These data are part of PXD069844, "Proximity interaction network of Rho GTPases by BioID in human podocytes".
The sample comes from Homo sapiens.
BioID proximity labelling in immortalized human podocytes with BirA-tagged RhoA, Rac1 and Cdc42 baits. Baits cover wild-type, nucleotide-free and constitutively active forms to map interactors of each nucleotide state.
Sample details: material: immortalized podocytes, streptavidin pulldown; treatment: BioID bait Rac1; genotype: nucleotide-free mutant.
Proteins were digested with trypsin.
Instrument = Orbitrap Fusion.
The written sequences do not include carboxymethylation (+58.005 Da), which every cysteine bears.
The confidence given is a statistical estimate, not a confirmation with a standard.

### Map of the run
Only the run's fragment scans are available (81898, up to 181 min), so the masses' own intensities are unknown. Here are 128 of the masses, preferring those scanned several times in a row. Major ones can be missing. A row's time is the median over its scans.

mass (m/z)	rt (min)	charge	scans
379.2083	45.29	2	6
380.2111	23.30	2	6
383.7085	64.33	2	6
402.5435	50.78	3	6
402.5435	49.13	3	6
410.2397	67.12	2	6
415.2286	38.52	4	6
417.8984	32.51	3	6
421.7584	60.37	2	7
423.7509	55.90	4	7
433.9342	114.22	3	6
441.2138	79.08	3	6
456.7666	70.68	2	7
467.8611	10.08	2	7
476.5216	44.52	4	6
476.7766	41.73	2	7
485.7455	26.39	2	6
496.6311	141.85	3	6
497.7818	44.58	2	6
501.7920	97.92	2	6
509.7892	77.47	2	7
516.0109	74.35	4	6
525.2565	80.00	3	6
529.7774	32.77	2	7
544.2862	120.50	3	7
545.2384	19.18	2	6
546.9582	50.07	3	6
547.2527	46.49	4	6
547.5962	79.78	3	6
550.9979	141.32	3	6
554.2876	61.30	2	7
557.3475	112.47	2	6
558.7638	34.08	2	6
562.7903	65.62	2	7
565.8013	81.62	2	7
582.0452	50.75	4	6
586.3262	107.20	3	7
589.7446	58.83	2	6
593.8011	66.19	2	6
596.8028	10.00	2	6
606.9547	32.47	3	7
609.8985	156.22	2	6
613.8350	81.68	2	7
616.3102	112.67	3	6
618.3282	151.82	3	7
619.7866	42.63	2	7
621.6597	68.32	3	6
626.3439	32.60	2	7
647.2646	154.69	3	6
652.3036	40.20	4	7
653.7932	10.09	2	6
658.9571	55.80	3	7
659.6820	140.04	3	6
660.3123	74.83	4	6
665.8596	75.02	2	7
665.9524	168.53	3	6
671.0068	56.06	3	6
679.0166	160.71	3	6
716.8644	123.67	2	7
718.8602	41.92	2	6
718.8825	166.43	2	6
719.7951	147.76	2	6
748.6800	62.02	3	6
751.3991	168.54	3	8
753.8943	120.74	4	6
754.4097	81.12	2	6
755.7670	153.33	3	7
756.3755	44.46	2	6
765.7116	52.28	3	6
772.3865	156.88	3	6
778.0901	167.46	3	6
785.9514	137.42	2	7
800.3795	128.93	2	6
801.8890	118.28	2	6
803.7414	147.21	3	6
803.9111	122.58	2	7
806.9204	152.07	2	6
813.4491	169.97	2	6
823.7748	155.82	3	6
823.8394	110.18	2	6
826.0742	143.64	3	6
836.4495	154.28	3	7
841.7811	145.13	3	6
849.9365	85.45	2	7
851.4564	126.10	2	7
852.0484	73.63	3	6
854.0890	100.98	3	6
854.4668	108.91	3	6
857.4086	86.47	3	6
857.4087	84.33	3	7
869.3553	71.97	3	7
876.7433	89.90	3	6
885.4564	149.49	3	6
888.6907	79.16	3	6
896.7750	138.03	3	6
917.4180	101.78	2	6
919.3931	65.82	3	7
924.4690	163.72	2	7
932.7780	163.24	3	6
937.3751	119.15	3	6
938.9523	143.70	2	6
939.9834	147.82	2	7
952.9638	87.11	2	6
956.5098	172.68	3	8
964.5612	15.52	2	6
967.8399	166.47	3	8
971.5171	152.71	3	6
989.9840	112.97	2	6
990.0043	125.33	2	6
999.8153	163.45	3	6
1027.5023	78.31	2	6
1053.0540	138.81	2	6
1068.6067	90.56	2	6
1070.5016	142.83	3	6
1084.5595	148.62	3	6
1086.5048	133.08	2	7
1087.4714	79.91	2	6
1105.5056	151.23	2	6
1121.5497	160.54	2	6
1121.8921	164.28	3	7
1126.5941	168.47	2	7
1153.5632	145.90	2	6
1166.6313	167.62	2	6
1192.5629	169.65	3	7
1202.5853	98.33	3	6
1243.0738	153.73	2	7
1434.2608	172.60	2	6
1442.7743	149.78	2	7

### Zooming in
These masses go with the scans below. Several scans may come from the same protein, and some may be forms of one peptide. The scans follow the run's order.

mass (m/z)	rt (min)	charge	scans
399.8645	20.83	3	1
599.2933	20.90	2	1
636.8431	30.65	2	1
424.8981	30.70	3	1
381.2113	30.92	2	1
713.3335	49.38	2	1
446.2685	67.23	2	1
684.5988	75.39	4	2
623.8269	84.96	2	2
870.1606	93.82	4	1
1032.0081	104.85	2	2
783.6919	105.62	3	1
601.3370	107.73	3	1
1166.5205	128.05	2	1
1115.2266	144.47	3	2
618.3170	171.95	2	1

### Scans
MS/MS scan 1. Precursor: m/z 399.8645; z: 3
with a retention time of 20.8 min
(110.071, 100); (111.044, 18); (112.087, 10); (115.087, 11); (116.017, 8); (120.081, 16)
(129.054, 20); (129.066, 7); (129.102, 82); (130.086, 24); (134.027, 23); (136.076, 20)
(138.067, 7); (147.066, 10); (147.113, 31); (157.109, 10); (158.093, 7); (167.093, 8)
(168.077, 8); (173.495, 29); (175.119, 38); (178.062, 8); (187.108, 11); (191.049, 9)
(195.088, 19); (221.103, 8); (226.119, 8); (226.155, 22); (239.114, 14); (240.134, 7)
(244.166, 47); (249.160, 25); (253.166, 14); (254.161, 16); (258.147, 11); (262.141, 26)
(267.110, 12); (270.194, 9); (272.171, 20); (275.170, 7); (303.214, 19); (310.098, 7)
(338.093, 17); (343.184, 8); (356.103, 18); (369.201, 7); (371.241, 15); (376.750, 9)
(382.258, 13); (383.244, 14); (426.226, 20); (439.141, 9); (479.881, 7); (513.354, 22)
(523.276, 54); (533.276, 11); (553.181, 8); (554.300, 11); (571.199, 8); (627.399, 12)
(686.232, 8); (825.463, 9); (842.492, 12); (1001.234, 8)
Peptide call: CGHTNNLRPK [firm, 99%]
Source protein: Ubiquitin-ribosomal protein eL40 fusion protein (UBA52, P62987)
Explained peaks:
y1: 147.113
y2: 244.166
y4: 513.354
y5: 627.399
y7: 842.492
b3: 356.103
b5: 571.199
y1-H2O: 129.102
y1-NH3: 130.086
y2-H2O: 226.155
y3-H2O: 382.258
y3-NH3: 383.244
y7-NH3: 825.463
b3-H2O: 338.093
b4-H2O: 439.141
b5-H2O: 553.181
a1: 134.027
a2: 191.049
imm(H): 110.071
imm(R-NH3): 112.087

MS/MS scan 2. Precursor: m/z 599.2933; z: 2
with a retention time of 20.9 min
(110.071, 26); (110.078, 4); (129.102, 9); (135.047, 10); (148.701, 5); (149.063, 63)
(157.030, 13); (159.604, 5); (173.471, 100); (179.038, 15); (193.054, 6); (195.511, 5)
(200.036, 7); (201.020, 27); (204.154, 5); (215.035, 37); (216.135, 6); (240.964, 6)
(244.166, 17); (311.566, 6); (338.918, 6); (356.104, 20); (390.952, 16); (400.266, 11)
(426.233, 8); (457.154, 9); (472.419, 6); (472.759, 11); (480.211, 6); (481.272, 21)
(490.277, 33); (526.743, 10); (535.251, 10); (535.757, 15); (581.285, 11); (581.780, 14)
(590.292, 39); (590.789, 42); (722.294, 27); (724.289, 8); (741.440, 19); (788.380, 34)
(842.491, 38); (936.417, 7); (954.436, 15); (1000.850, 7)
Same neutral mass as scan 1, at another charge and at about the same time. Recurring here: scan 1's b3, y2 and y7.
Peptide call: CGHTNNLRPK [firm, 99%]
Source protein: Ubiquitin-ribosomal protein eL40 fusion protein (UBA52, P62987)
Explained peaks:
y2: 244.166
y3: 400.266
y6: 741.440
y7: 842.491
y8²⁺: 490.277
b3: 356.104
b4: 457.154
b8: 954.436
y1-H2O: 129.102
y8-H2O²⁺: 481.272
b8-H2O: 936.417
p-H2O²⁺: 590.292
p-NH3²⁺: 590.789
imm(H): 110.071

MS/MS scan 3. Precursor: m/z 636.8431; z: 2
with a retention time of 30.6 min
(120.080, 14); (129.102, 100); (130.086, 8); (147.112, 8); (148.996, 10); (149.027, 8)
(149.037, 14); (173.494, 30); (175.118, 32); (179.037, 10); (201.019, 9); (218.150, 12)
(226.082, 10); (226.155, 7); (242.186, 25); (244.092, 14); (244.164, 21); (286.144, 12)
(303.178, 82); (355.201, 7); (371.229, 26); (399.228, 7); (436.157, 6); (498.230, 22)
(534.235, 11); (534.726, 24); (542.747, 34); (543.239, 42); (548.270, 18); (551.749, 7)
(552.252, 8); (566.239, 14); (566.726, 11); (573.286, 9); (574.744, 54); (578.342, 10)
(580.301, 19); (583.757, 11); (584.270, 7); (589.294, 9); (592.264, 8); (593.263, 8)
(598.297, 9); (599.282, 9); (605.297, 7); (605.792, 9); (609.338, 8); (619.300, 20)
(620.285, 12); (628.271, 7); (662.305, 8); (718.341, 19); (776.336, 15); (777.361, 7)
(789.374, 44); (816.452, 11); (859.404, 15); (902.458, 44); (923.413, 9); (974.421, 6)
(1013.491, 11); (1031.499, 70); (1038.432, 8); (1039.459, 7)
Peptide call: LKEIAENQEAK [firm, 99%]
Source protein: Apoptosis-stimulating of p53 protein 2 (TP53BP2, Q13625)
Explained peaks:
y1: 147.112
y2: 218.150
y5: 589.294
y6: 718.341
y7: 789.374
y8: 902.458
y9: 1031.499
y10²⁺: 580.301
b2: 242.186
b3: 371.229
y1-H2O: 129.102
y1-NH3: 130.086
y5-H2O²⁺: 286.144
y9-H2O: 1013.491

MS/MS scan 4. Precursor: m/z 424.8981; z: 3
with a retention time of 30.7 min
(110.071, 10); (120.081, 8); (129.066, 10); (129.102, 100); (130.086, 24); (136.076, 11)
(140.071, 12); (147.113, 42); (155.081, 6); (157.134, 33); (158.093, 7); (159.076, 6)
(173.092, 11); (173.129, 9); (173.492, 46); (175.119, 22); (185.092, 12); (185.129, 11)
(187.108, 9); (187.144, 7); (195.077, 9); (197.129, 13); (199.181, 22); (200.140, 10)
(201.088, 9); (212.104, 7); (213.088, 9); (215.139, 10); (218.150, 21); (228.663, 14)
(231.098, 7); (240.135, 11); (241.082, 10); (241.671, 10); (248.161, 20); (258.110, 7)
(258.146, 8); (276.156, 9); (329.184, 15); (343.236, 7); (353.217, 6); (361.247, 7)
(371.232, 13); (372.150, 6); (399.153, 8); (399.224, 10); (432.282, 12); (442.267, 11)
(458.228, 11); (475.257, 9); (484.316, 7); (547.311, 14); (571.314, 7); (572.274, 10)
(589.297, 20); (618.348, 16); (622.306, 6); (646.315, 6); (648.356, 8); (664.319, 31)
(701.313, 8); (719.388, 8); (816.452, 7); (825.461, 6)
Same neutral mass as scan 3, in a different charge state and at about the same time. The peaks in common include scan 3's b3, y1, y2 and y5.
Peptide call: LKEIAENQEAK [firm, 99%]
Source protein: Apoptosis-stimulating of p53 protein 2 (TP53BP2, Q13625)
Explained peaks:
y1: 147.113
y2: 218.150
y4: 475.257
y5: 589.297
b3: 371.232
b4: 484.316
y1-H2O: 129.102
y1-NH3: 130.086
y2-H2O: 200.140
y3-H2O: 329.184
y4-NH3: 458.228
y5-NH3: 572.274
y6-NH3: 701.313
b3-H2O: 353.217
a3: 343.236
int(KEIA): 442.267

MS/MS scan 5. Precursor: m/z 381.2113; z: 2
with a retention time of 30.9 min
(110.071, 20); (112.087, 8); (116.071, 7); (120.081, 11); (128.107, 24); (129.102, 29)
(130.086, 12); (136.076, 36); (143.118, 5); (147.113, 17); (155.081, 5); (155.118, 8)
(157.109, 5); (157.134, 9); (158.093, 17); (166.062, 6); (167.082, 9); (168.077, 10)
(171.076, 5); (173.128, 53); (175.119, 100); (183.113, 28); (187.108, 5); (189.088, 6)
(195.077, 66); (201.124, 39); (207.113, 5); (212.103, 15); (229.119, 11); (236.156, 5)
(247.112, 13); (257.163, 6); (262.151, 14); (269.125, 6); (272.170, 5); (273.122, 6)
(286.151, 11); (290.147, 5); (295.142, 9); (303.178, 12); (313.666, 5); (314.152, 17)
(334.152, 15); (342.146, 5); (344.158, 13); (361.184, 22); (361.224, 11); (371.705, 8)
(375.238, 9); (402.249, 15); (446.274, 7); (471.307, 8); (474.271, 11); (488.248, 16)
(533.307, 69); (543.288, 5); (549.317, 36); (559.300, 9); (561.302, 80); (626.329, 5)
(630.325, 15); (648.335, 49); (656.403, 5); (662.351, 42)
Peptide call: VTSIADR [good, 95%]
Source protein: Ribose-phosphate pyrophosphokinase 2 (PRPS2, P11908) (or a close relative)
Explained peaks:
y1: 175.119
y2: 290.147
y3: 361.184
y4: 474.271
y5: 561.302
y6: 662.351
b2: 201.124
y1-H2O: 157.109
y1-NH3: 158.093
y2-NH3: 273.122
y3-NH3: 344.158
y5-H2O: 543.288
b2-H2O: 183.113
a2: 173.128
imm(R-NH3): 112.087

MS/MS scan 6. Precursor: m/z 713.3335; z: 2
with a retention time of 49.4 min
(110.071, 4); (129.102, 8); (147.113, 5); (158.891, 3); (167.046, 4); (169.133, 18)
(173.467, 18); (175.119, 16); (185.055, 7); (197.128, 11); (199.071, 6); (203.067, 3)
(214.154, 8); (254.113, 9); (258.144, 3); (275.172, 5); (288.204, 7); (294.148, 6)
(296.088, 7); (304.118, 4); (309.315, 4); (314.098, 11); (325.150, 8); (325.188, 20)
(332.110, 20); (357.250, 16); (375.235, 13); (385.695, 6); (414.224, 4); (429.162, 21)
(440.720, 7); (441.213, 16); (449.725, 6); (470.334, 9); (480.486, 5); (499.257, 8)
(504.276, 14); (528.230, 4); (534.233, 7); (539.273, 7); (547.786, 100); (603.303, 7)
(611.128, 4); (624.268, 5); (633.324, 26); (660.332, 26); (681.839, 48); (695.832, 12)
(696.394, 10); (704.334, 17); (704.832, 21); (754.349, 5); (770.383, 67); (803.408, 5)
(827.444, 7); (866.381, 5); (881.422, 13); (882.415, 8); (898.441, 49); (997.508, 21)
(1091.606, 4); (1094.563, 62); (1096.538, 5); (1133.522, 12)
Peptide call: (fo)-SSEPVQHEESIR [fair, 75%] or S(fo)SEPVQHEESIR [speculative, 5%] or SS(fo)EPVQHEESIR [speculative, 5%]
The fragments leave the site open.
Source protein: Tight junction protein 2 (TJP2, Q9UDY2)
Explained peaks (best match):
y1: 175.119
y2: 288.204
y3: 375.235
y4: 504.276
y5: 633.324
y6: 770.383
y6²⁺: 385.695
y7: 898.441
y7²⁺: 449.725
y8: 997.508
y8²⁺: 499.257
y9: 1094.563
y9²⁺: 547.786
b2: 203.067
b3: 332.110
b4: 429.162
b5: 528.230
y7-NH3: 881.422
y7-H2O²⁺: 440.720
y7-NH3²⁺: 441.213
y9-NH3²⁺: 539.273
y10-H2O²⁺: 603.303
b2-H2O: 185.055
b3-H2O: 314.098
a3: 304.118
p-H2O²⁺: 704.334
p-NH3²⁺: 704.832
int(PV-CO): 169.133
int(PV): 197.128
int(PVQ): 325.188
imm(H): 110.071

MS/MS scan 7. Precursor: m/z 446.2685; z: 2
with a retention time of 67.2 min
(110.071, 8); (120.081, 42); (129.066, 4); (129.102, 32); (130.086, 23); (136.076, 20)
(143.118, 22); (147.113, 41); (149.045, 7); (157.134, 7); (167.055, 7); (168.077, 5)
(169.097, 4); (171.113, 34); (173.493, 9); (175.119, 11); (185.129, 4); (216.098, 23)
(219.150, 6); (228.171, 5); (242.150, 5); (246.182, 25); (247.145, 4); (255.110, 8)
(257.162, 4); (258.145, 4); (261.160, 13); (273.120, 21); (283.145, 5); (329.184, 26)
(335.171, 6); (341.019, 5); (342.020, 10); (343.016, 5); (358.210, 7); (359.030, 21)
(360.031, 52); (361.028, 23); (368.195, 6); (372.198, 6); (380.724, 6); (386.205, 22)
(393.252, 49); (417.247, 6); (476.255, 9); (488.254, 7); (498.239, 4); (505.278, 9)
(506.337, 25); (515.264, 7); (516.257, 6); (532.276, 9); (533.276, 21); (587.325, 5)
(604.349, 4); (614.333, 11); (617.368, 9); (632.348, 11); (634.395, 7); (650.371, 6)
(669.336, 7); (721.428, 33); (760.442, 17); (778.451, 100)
Peptide call: LGSQIFVK [firm, 99%]
Source protein: Tight junction protein 2 (TJP2, Q9UDY2)
Explained peaks:
y1: 147.113
y2: 246.182
y3: 393.252
y4: 506.337
y5: 634.395
y6: 721.428
y7: 778.451
b2: 171.113
b3: 258.145
b4: 386.205
y1-H2O: 129.102
y1-NH3: 130.086
y2-H2O: 228.171
y5-NH3: 617.368
y7-H2O: 760.442
y7-H2O²⁺: 380.724
b4-H2O: 368.195
a2: 143.118
a4: 358.210
int(SQ): 216.098
int(FV-CO): 219.150
int(QI): 242.150
int(FV): 247.145
int(GSQ-H2O): 255.110
int(IF): 261.160
int(GSQ): 273.120
int(SQI): 329.184
int(SQIF): 476.255
imm(F): 120.081

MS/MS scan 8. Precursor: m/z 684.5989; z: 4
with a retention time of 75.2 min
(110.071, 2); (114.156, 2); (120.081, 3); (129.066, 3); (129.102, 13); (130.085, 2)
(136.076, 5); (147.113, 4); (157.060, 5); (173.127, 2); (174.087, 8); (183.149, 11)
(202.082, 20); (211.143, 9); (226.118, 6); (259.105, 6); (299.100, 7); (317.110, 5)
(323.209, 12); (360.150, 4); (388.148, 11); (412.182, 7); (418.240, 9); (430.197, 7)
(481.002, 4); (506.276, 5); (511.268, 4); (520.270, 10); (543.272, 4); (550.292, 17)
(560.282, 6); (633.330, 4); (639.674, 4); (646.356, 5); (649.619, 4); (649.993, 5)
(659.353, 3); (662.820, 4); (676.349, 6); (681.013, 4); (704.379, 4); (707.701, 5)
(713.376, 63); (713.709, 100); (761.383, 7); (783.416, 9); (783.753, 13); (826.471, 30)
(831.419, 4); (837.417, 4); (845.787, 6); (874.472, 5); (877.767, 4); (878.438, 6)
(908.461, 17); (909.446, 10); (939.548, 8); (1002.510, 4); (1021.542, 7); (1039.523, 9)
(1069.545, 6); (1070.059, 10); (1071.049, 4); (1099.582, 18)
Peptide call: NSGEPLPPKPGPGSPSHPGALDLDGVSR [good, 90%]
Source protein: SH3 and PX domain-containing protein 2B (SH3PXD2B, A1X283)
Explained peaks:
y4: 418.240
y6: 646.356
y7: 761.383
y8: 874.472
y10: 1002.510
y11: 1099.582
y11²⁺: 550.292
y17²⁺: 831.419
y19²⁺: 908.461
y21³⁺: 681.013
y22²⁺: 1069.545
y22³⁺: 713.376
y24³⁺: 783.416
b2: 202.082
b3: 259.105
b4: 388.148
a2: 174.087
a4: 360.150
int(PGA): 226.118
int(PPK): 323.209
imm(H): 110.071
y22³⁺ M+1: 713.709
y24³⁺ M+1: 783.753

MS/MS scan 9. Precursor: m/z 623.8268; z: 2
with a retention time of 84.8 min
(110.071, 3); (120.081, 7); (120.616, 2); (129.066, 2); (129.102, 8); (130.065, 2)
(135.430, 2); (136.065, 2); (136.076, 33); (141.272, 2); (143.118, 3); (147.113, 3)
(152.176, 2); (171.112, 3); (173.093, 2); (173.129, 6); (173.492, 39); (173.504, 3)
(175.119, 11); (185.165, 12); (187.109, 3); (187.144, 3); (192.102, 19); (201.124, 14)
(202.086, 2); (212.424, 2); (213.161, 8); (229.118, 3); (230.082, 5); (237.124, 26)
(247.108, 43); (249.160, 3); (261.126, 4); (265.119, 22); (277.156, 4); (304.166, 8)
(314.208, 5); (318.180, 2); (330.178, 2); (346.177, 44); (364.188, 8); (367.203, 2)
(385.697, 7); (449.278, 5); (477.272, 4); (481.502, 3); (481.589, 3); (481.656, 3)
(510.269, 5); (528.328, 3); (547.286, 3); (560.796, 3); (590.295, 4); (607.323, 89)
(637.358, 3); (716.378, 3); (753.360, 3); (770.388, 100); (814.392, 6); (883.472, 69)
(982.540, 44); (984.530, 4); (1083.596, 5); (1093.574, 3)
Peptide call: YTVIYPYTAR [firm, 99%]
Source protein: SH3 and PX domain-containing protein 2B (SH3PXD2B, A1X283)
Explained peaks:
y1: 175.119
y4: 510.269
y5: 607.323
y5²⁺: 304.166
y6: 770.388
y6²⁺: 385.697
y7: 883.472
y8: 982.540
y9: 1083.596
b2: 265.119
b3: 364.188
b4: 477.272
y3-NH3: 330.178
y5-NH3: 590.295
y6-NH3: 753.360
b2-H2O: 247.108
b3-H2O: 346.177
a2: 237.124
a4: 449.278
int(TA): 173.093
int(TV-CO): 173.129
int(VI-CO): 185.165
int(TV): 201.124
int(VI): 213.161
int(IY-CO): 249.160
int(YP): 261.126
int(IY): 277.156
int(TVI): 314.208
imm(Y): 136.076

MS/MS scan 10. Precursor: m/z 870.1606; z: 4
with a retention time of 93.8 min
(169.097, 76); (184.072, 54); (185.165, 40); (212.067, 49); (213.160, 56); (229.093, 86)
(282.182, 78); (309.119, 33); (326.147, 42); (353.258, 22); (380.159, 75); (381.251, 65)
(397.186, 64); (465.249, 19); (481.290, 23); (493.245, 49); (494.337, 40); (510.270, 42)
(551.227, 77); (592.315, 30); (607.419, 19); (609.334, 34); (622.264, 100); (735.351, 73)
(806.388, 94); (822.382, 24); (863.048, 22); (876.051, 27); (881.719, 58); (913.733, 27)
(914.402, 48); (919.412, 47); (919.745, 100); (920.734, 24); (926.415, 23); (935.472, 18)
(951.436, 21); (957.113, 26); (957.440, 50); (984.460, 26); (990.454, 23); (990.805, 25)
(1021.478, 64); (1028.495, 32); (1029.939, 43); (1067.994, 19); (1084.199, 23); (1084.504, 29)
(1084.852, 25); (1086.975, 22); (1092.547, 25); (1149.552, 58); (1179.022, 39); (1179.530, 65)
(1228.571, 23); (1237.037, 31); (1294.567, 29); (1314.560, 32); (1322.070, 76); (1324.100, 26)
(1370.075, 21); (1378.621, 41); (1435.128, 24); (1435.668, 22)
Peptide call: NNPAIVIIGNN(deam)GQIHYDHQNDGASQALASCQR [good, 85%] or NNPAIVIIGN(deam)NGQIHYDHQNDGASQALASCQR [speculative, 10%]
The fragments leave the site open.
Source protein: Protein ERGIC-53 (LMAN1, P49257)
Explained peaks (best match):
y4: 551.227
y5: 622.264
y6: 735.351
y7: 806.388
y9: 1021.478
y11: 1149.552
y13: 1378.621
y18²⁺: 1029.939
y21²⁺: 1179.022
y24²⁺: 1322.070
y24³⁺: 881.719
y25³⁺: 919.412
y26³⁺: 957.113
b2: 229.093
b3: 326.147
b4: 397.186
b5: 510.270
b6: 609.334
b2-NH3: 212.067
b3-NH3: 309.119
b4-NH3: 380.159
b5-NH3: 493.245
b6-NH3: 592.315
int(PA): 169.097
int(IV-CO): 185.165
int(IV): 213.160
int(PAI): 282.182
int(PAIV): 381.251
int(PAIVI): 494.337
int(PAIVII): 607.419
y25³⁺ M+1: 919.745
y26³⁺ M+1: 957.440
y21²⁺ M+1: 1179.530

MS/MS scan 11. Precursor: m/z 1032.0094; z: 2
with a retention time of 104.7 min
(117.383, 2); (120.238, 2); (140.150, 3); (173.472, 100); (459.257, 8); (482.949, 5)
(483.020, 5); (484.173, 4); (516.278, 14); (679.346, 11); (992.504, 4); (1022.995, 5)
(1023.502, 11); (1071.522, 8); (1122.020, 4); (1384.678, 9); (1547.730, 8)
Peptide call: (fo)-TFLRPSPEDEAIYGPNTK [speculative, 20%] or TFLRPS(fo)PEDEAIYGPNTK [speculative, 10%]
The fragments leave the site open.
Source protein: Tight junction protein 2 (TJP2, Q9UDY2), if the peptide is right
Explained peaks (best match):
y4: 459.257
y5: 516.278
y6: 679.346
y9: 992.504
b9: 1071.522
b12: 1384.678
b13: 1547.730
p-H2O²⁺: 1022.995
p-NH3²⁺: 1023.502

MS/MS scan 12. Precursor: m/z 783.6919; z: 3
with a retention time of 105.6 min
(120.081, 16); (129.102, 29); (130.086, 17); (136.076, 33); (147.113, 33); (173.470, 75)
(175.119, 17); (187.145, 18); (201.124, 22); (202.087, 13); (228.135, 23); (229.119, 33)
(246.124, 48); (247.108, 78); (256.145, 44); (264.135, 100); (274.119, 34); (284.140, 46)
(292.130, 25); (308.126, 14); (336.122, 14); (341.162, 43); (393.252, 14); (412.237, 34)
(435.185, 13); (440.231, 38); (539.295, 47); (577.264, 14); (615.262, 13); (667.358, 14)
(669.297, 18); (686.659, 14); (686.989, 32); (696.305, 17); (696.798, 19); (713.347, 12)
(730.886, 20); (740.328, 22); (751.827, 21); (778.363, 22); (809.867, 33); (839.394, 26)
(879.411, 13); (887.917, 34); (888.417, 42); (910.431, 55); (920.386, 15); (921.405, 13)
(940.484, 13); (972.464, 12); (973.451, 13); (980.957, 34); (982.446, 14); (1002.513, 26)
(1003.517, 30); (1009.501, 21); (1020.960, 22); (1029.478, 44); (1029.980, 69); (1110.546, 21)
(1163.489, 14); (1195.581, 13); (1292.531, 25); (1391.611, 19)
Peptide call: QYPWGVVQVENENHCDFVK [firm, 99%]
Source protein: Septin-11 (SEPTIN11, Q9NVA2) (or a close relative)
Explained peaks:
y1: 147.113
y3: 393.252
y5: 669.297
y7: 920.386
y9: 1163.489
y10: 1292.531
y11: 1391.611
y11²⁺: 696.305
y13²⁺: 809.867
y15²⁺: 887.917
y16²⁺: 980.957
y17²⁺: 1029.478
y17³⁺: 686.659
b2: 292.130
b15²⁺: 921.405
y1-H2O: 129.102
y1-NH3: 130.086
y12-NH3²⁺: 751.827
y15-NH3²⁺: 879.411
y17-NH3²⁺: 1020.960
b2-H2O: 274.119
b5-NH3: 615.262
b6-H2O: 713.347
b8-H2O: 940.484
a2: 264.135
int(PWG): 341.162
int(PWGV): 440.231
int(PWGVVQ): 667.358
imm(F): 120.081
imm(Y): 136.076
y17³⁺ M+1: 686.989
y15²⁺ M+1: 888.417
y17²⁺ M+1: 1029.980

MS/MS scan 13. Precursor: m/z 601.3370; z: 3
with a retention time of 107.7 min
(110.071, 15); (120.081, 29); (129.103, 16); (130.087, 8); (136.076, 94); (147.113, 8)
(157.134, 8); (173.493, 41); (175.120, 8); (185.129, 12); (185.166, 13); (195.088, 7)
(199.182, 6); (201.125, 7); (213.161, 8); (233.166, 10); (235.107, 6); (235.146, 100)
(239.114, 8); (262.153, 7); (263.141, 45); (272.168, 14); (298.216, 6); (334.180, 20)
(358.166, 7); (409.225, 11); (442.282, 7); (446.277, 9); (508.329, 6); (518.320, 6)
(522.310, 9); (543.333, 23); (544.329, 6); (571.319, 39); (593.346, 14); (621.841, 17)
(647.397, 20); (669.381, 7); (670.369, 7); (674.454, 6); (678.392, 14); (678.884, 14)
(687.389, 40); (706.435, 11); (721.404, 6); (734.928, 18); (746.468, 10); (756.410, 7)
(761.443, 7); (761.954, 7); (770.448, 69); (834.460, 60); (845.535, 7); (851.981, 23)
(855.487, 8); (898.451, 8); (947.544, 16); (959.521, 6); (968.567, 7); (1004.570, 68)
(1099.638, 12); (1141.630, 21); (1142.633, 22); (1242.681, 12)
Peptide call: VYAILTHGIFSGPAISR [firm, 99%]
Source protein: Ribose-phosphate pyrophosphokinase 2 (PRPS2, P11908) (or a close relative)
Explained peaks:
y1: 175.120
y2: 262.153
y4: 446.277
y5: 543.333
y5²⁺: 272.168
y7: 687.389
y8: 834.460
y9: 947.544
y10: 1004.570
y11: 1141.630
y11²⁺: 571.319
y12: 1242.681
y12²⁺: 621.841
y13²⁺: 678.392
y14²⁺: 734.928
y15²⁺: 770.448
y16²⁺: 851.981
b2: 263.141
b3: 334.180
b8: 855.487
b9: 968.567
b13²⁺: 678.884
y7-H2O: 669.381
y7-NH3: 670.369
y8-NH3²⁺: 409.225
y15-H2O²⁺: 761.443
a2: 235.146
int(IS): 201.125
int(AIL): 298.216
imm(H): 110.071
imm(F): 120.081
imm(Y): 136.076
y11 M+1: 1142.633

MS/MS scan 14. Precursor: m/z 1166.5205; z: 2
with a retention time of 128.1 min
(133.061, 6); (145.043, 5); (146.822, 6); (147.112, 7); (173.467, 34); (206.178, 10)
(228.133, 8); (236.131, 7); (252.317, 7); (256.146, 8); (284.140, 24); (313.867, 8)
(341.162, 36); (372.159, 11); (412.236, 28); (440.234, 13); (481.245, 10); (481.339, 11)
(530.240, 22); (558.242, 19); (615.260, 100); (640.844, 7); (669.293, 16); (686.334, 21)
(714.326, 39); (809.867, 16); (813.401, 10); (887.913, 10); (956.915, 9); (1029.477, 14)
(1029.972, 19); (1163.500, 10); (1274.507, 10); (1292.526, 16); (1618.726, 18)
Against scan 12, the neutral mass is about 17.03 Da lighter. The peaks in common include that scan's y1, y5, y9, y10, y13²⁺, y15²⁺ and y17²⁺.
Peptide call: (pyro)-QYPWGVVQVENENHCDFVK [firm, 99%]
Source protein: Septin-11 (SEPTIN11, Q9NVA2) (or a close relative)
Explained peaks:
y1: 147.112
y5: 669.293
y9: 1163.500
y10: 1292.526
y13: 1618.726
y13²⁺: 809.867
y15²⁺: 887.913
y17²⁺: 1029.477
b3: 372.159
b4: 558.242
b5: 615.260
b6: 714.326
b7: 813.401
y10-H2O: 1274.507
a4: 530.240
a6: 686.334
int(VQ): 228.133
int(PW-CO): 256.146
int(PW): 284.140
int(PWG): 341.162
int(PWGV): 440.234
y17²⁺ M+1: 1029.972

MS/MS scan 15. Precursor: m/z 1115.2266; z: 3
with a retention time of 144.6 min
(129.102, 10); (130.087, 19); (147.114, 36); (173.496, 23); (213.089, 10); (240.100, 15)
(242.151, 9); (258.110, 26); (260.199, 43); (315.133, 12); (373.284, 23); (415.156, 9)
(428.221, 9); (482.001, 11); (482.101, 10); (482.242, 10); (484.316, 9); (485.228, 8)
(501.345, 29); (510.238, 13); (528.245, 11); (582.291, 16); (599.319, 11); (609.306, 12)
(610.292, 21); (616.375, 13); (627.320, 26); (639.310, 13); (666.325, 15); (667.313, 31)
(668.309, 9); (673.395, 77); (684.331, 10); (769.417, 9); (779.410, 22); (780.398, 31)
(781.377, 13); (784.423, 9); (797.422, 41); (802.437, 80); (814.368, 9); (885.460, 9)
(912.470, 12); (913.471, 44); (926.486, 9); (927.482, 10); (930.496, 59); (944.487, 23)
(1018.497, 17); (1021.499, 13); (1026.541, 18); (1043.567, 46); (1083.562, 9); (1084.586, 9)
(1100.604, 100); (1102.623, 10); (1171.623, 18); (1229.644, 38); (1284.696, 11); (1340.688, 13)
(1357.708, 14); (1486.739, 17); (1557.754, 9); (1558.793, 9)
Peptide call: LAGGNDVGIFVAGIQEGTSAEQEGLQEGDQILK [firm, 99%]
Source protein: Tight junction protein 2 (TJP2, Q9UDY2)
Explained peaks:
y1: 147.114
y2: 260.199
y3: 373.284
y4: 501.345
y5: 616.375
y6: 673.395
y7: 802.437
y8: 930.496
y10: 1100.604
y11: 1229.644
y12: 1357.708
y13: 1486.739
b3: 242.151
b6: 528.245
b7: 627.320
b8: 684.331
b9: 797.422
b10: 944.487
b11: 1043.567
b13: 1171.623
b14: 1284.696
y1-H2O: 129.102
y1-NH3: 130.087
y4-NH3: 484.316
y7-H2O: 784.423
y8-NH3: 913.471
y10-NH3: 1083.562
y12-NH3: 1340.688
y19-H2O²⁺: 1021.499
b6-H2O: 510.238
b7-H2O: 609.306
b7-NH3: 610.292
b8-H2O: 666.325
b8-NH3: 667.313
b9-H2O: 779.410
b9-NH3: 780.398
b10-H2O: 926.486
b11-NH3: 1026.541
a7: 599.319
int(QE-H2O): 240.100
int(QE): 258.110
int(QEG): 315.133
b10-H2O M+1: 927.482

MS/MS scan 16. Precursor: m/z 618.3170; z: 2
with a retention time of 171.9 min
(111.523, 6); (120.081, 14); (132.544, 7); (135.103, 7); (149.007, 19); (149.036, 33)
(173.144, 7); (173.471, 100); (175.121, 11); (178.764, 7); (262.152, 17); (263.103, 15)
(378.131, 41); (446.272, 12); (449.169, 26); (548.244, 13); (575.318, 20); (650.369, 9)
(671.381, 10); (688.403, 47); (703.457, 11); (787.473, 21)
Peptide call: (fo)-SFDAVLEALSR [good, 85%]
Source protein: Coiled-coil and C2 domain-containing protein 1A (CC2D1A, Q6P1N0)
Explained peaks:
y1: 175.121
y2: 262.152
y4: 446.272
y5: 575.318
y6: 688.403
y7: 787.473
b2: 263.103
b3: 378.131
b4: 449.169
b5: 548.244
y6-NH3: 671.381
imm(F): 120.081

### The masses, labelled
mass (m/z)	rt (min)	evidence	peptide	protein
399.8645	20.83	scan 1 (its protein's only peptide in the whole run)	CGHTNNLRPK	UBA52 (rests on one peptide)
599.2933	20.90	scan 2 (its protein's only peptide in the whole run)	CGHTNNLRPK	UBA52 (rests on one peptide)
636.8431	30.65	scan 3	LKEIAENQEAK	TP53BP2
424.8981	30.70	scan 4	LKEIAENQEAK	TP53BP2
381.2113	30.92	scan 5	VTSIADR	PRPS2 (or a close relative)
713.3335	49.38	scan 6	(fo)-SSEPVQHEESIR (site uncertain)	TJP2
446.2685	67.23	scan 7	LGSQIFVK	TJP2
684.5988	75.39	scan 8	NSGEPLPPKPGPGSPSHPGALDLDGVSR	SH3PXD2B
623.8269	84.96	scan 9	YTVIYPYTAR	SH3PXD2B
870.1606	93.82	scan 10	NNPAIVIIGNN(deam)GQIHYDHQNDGASQALASCQR (site uncertain)	LMAN1
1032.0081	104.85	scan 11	(fo)-TFLRPSPEDEAIYGPNTK (only a guess)	TJP2, if the peptide is right
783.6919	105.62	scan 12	QYPWGVVQVENENHCDFVK	SEPTIN11 (or a close relative)
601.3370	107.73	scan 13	VYAILTHGIFSGPAISR	PRPS2 (or a close relative)
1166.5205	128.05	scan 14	(pyro)-QYPWGVVQVENENHCDFVK	SEPTIN11 (or a close relative)
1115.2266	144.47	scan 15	LAGGNDVGIFVAGIQEGTSAEQEGLQEGDQILK	TJP2
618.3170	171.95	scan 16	(fo)-SFDAVLEALSR	CC2D1A

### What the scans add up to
- Scans 5 and 13: 2 peptides of Ribose-phosphate pyrophosphokinase 2 (PRPS2, P11908). These scans cover residues 178-184 and 244-260 of its 318 residues. Each could also come from a close relative.
- Scans 6, 7 and 15: 3 peptides of Tight junction protein 2 (TJP2, Q9UDY2). These scans cover residues 323-330, 525-557 and 952-963 of its 1190 residues. Scan 11 may belong here too.
- Scans 8 and 9: 2 peptides of SH3 and PX domain-containing protein 2B (SH3PXD2B, A1X283). These scans cover residues 226-235 and 278-305 of its 911 residues.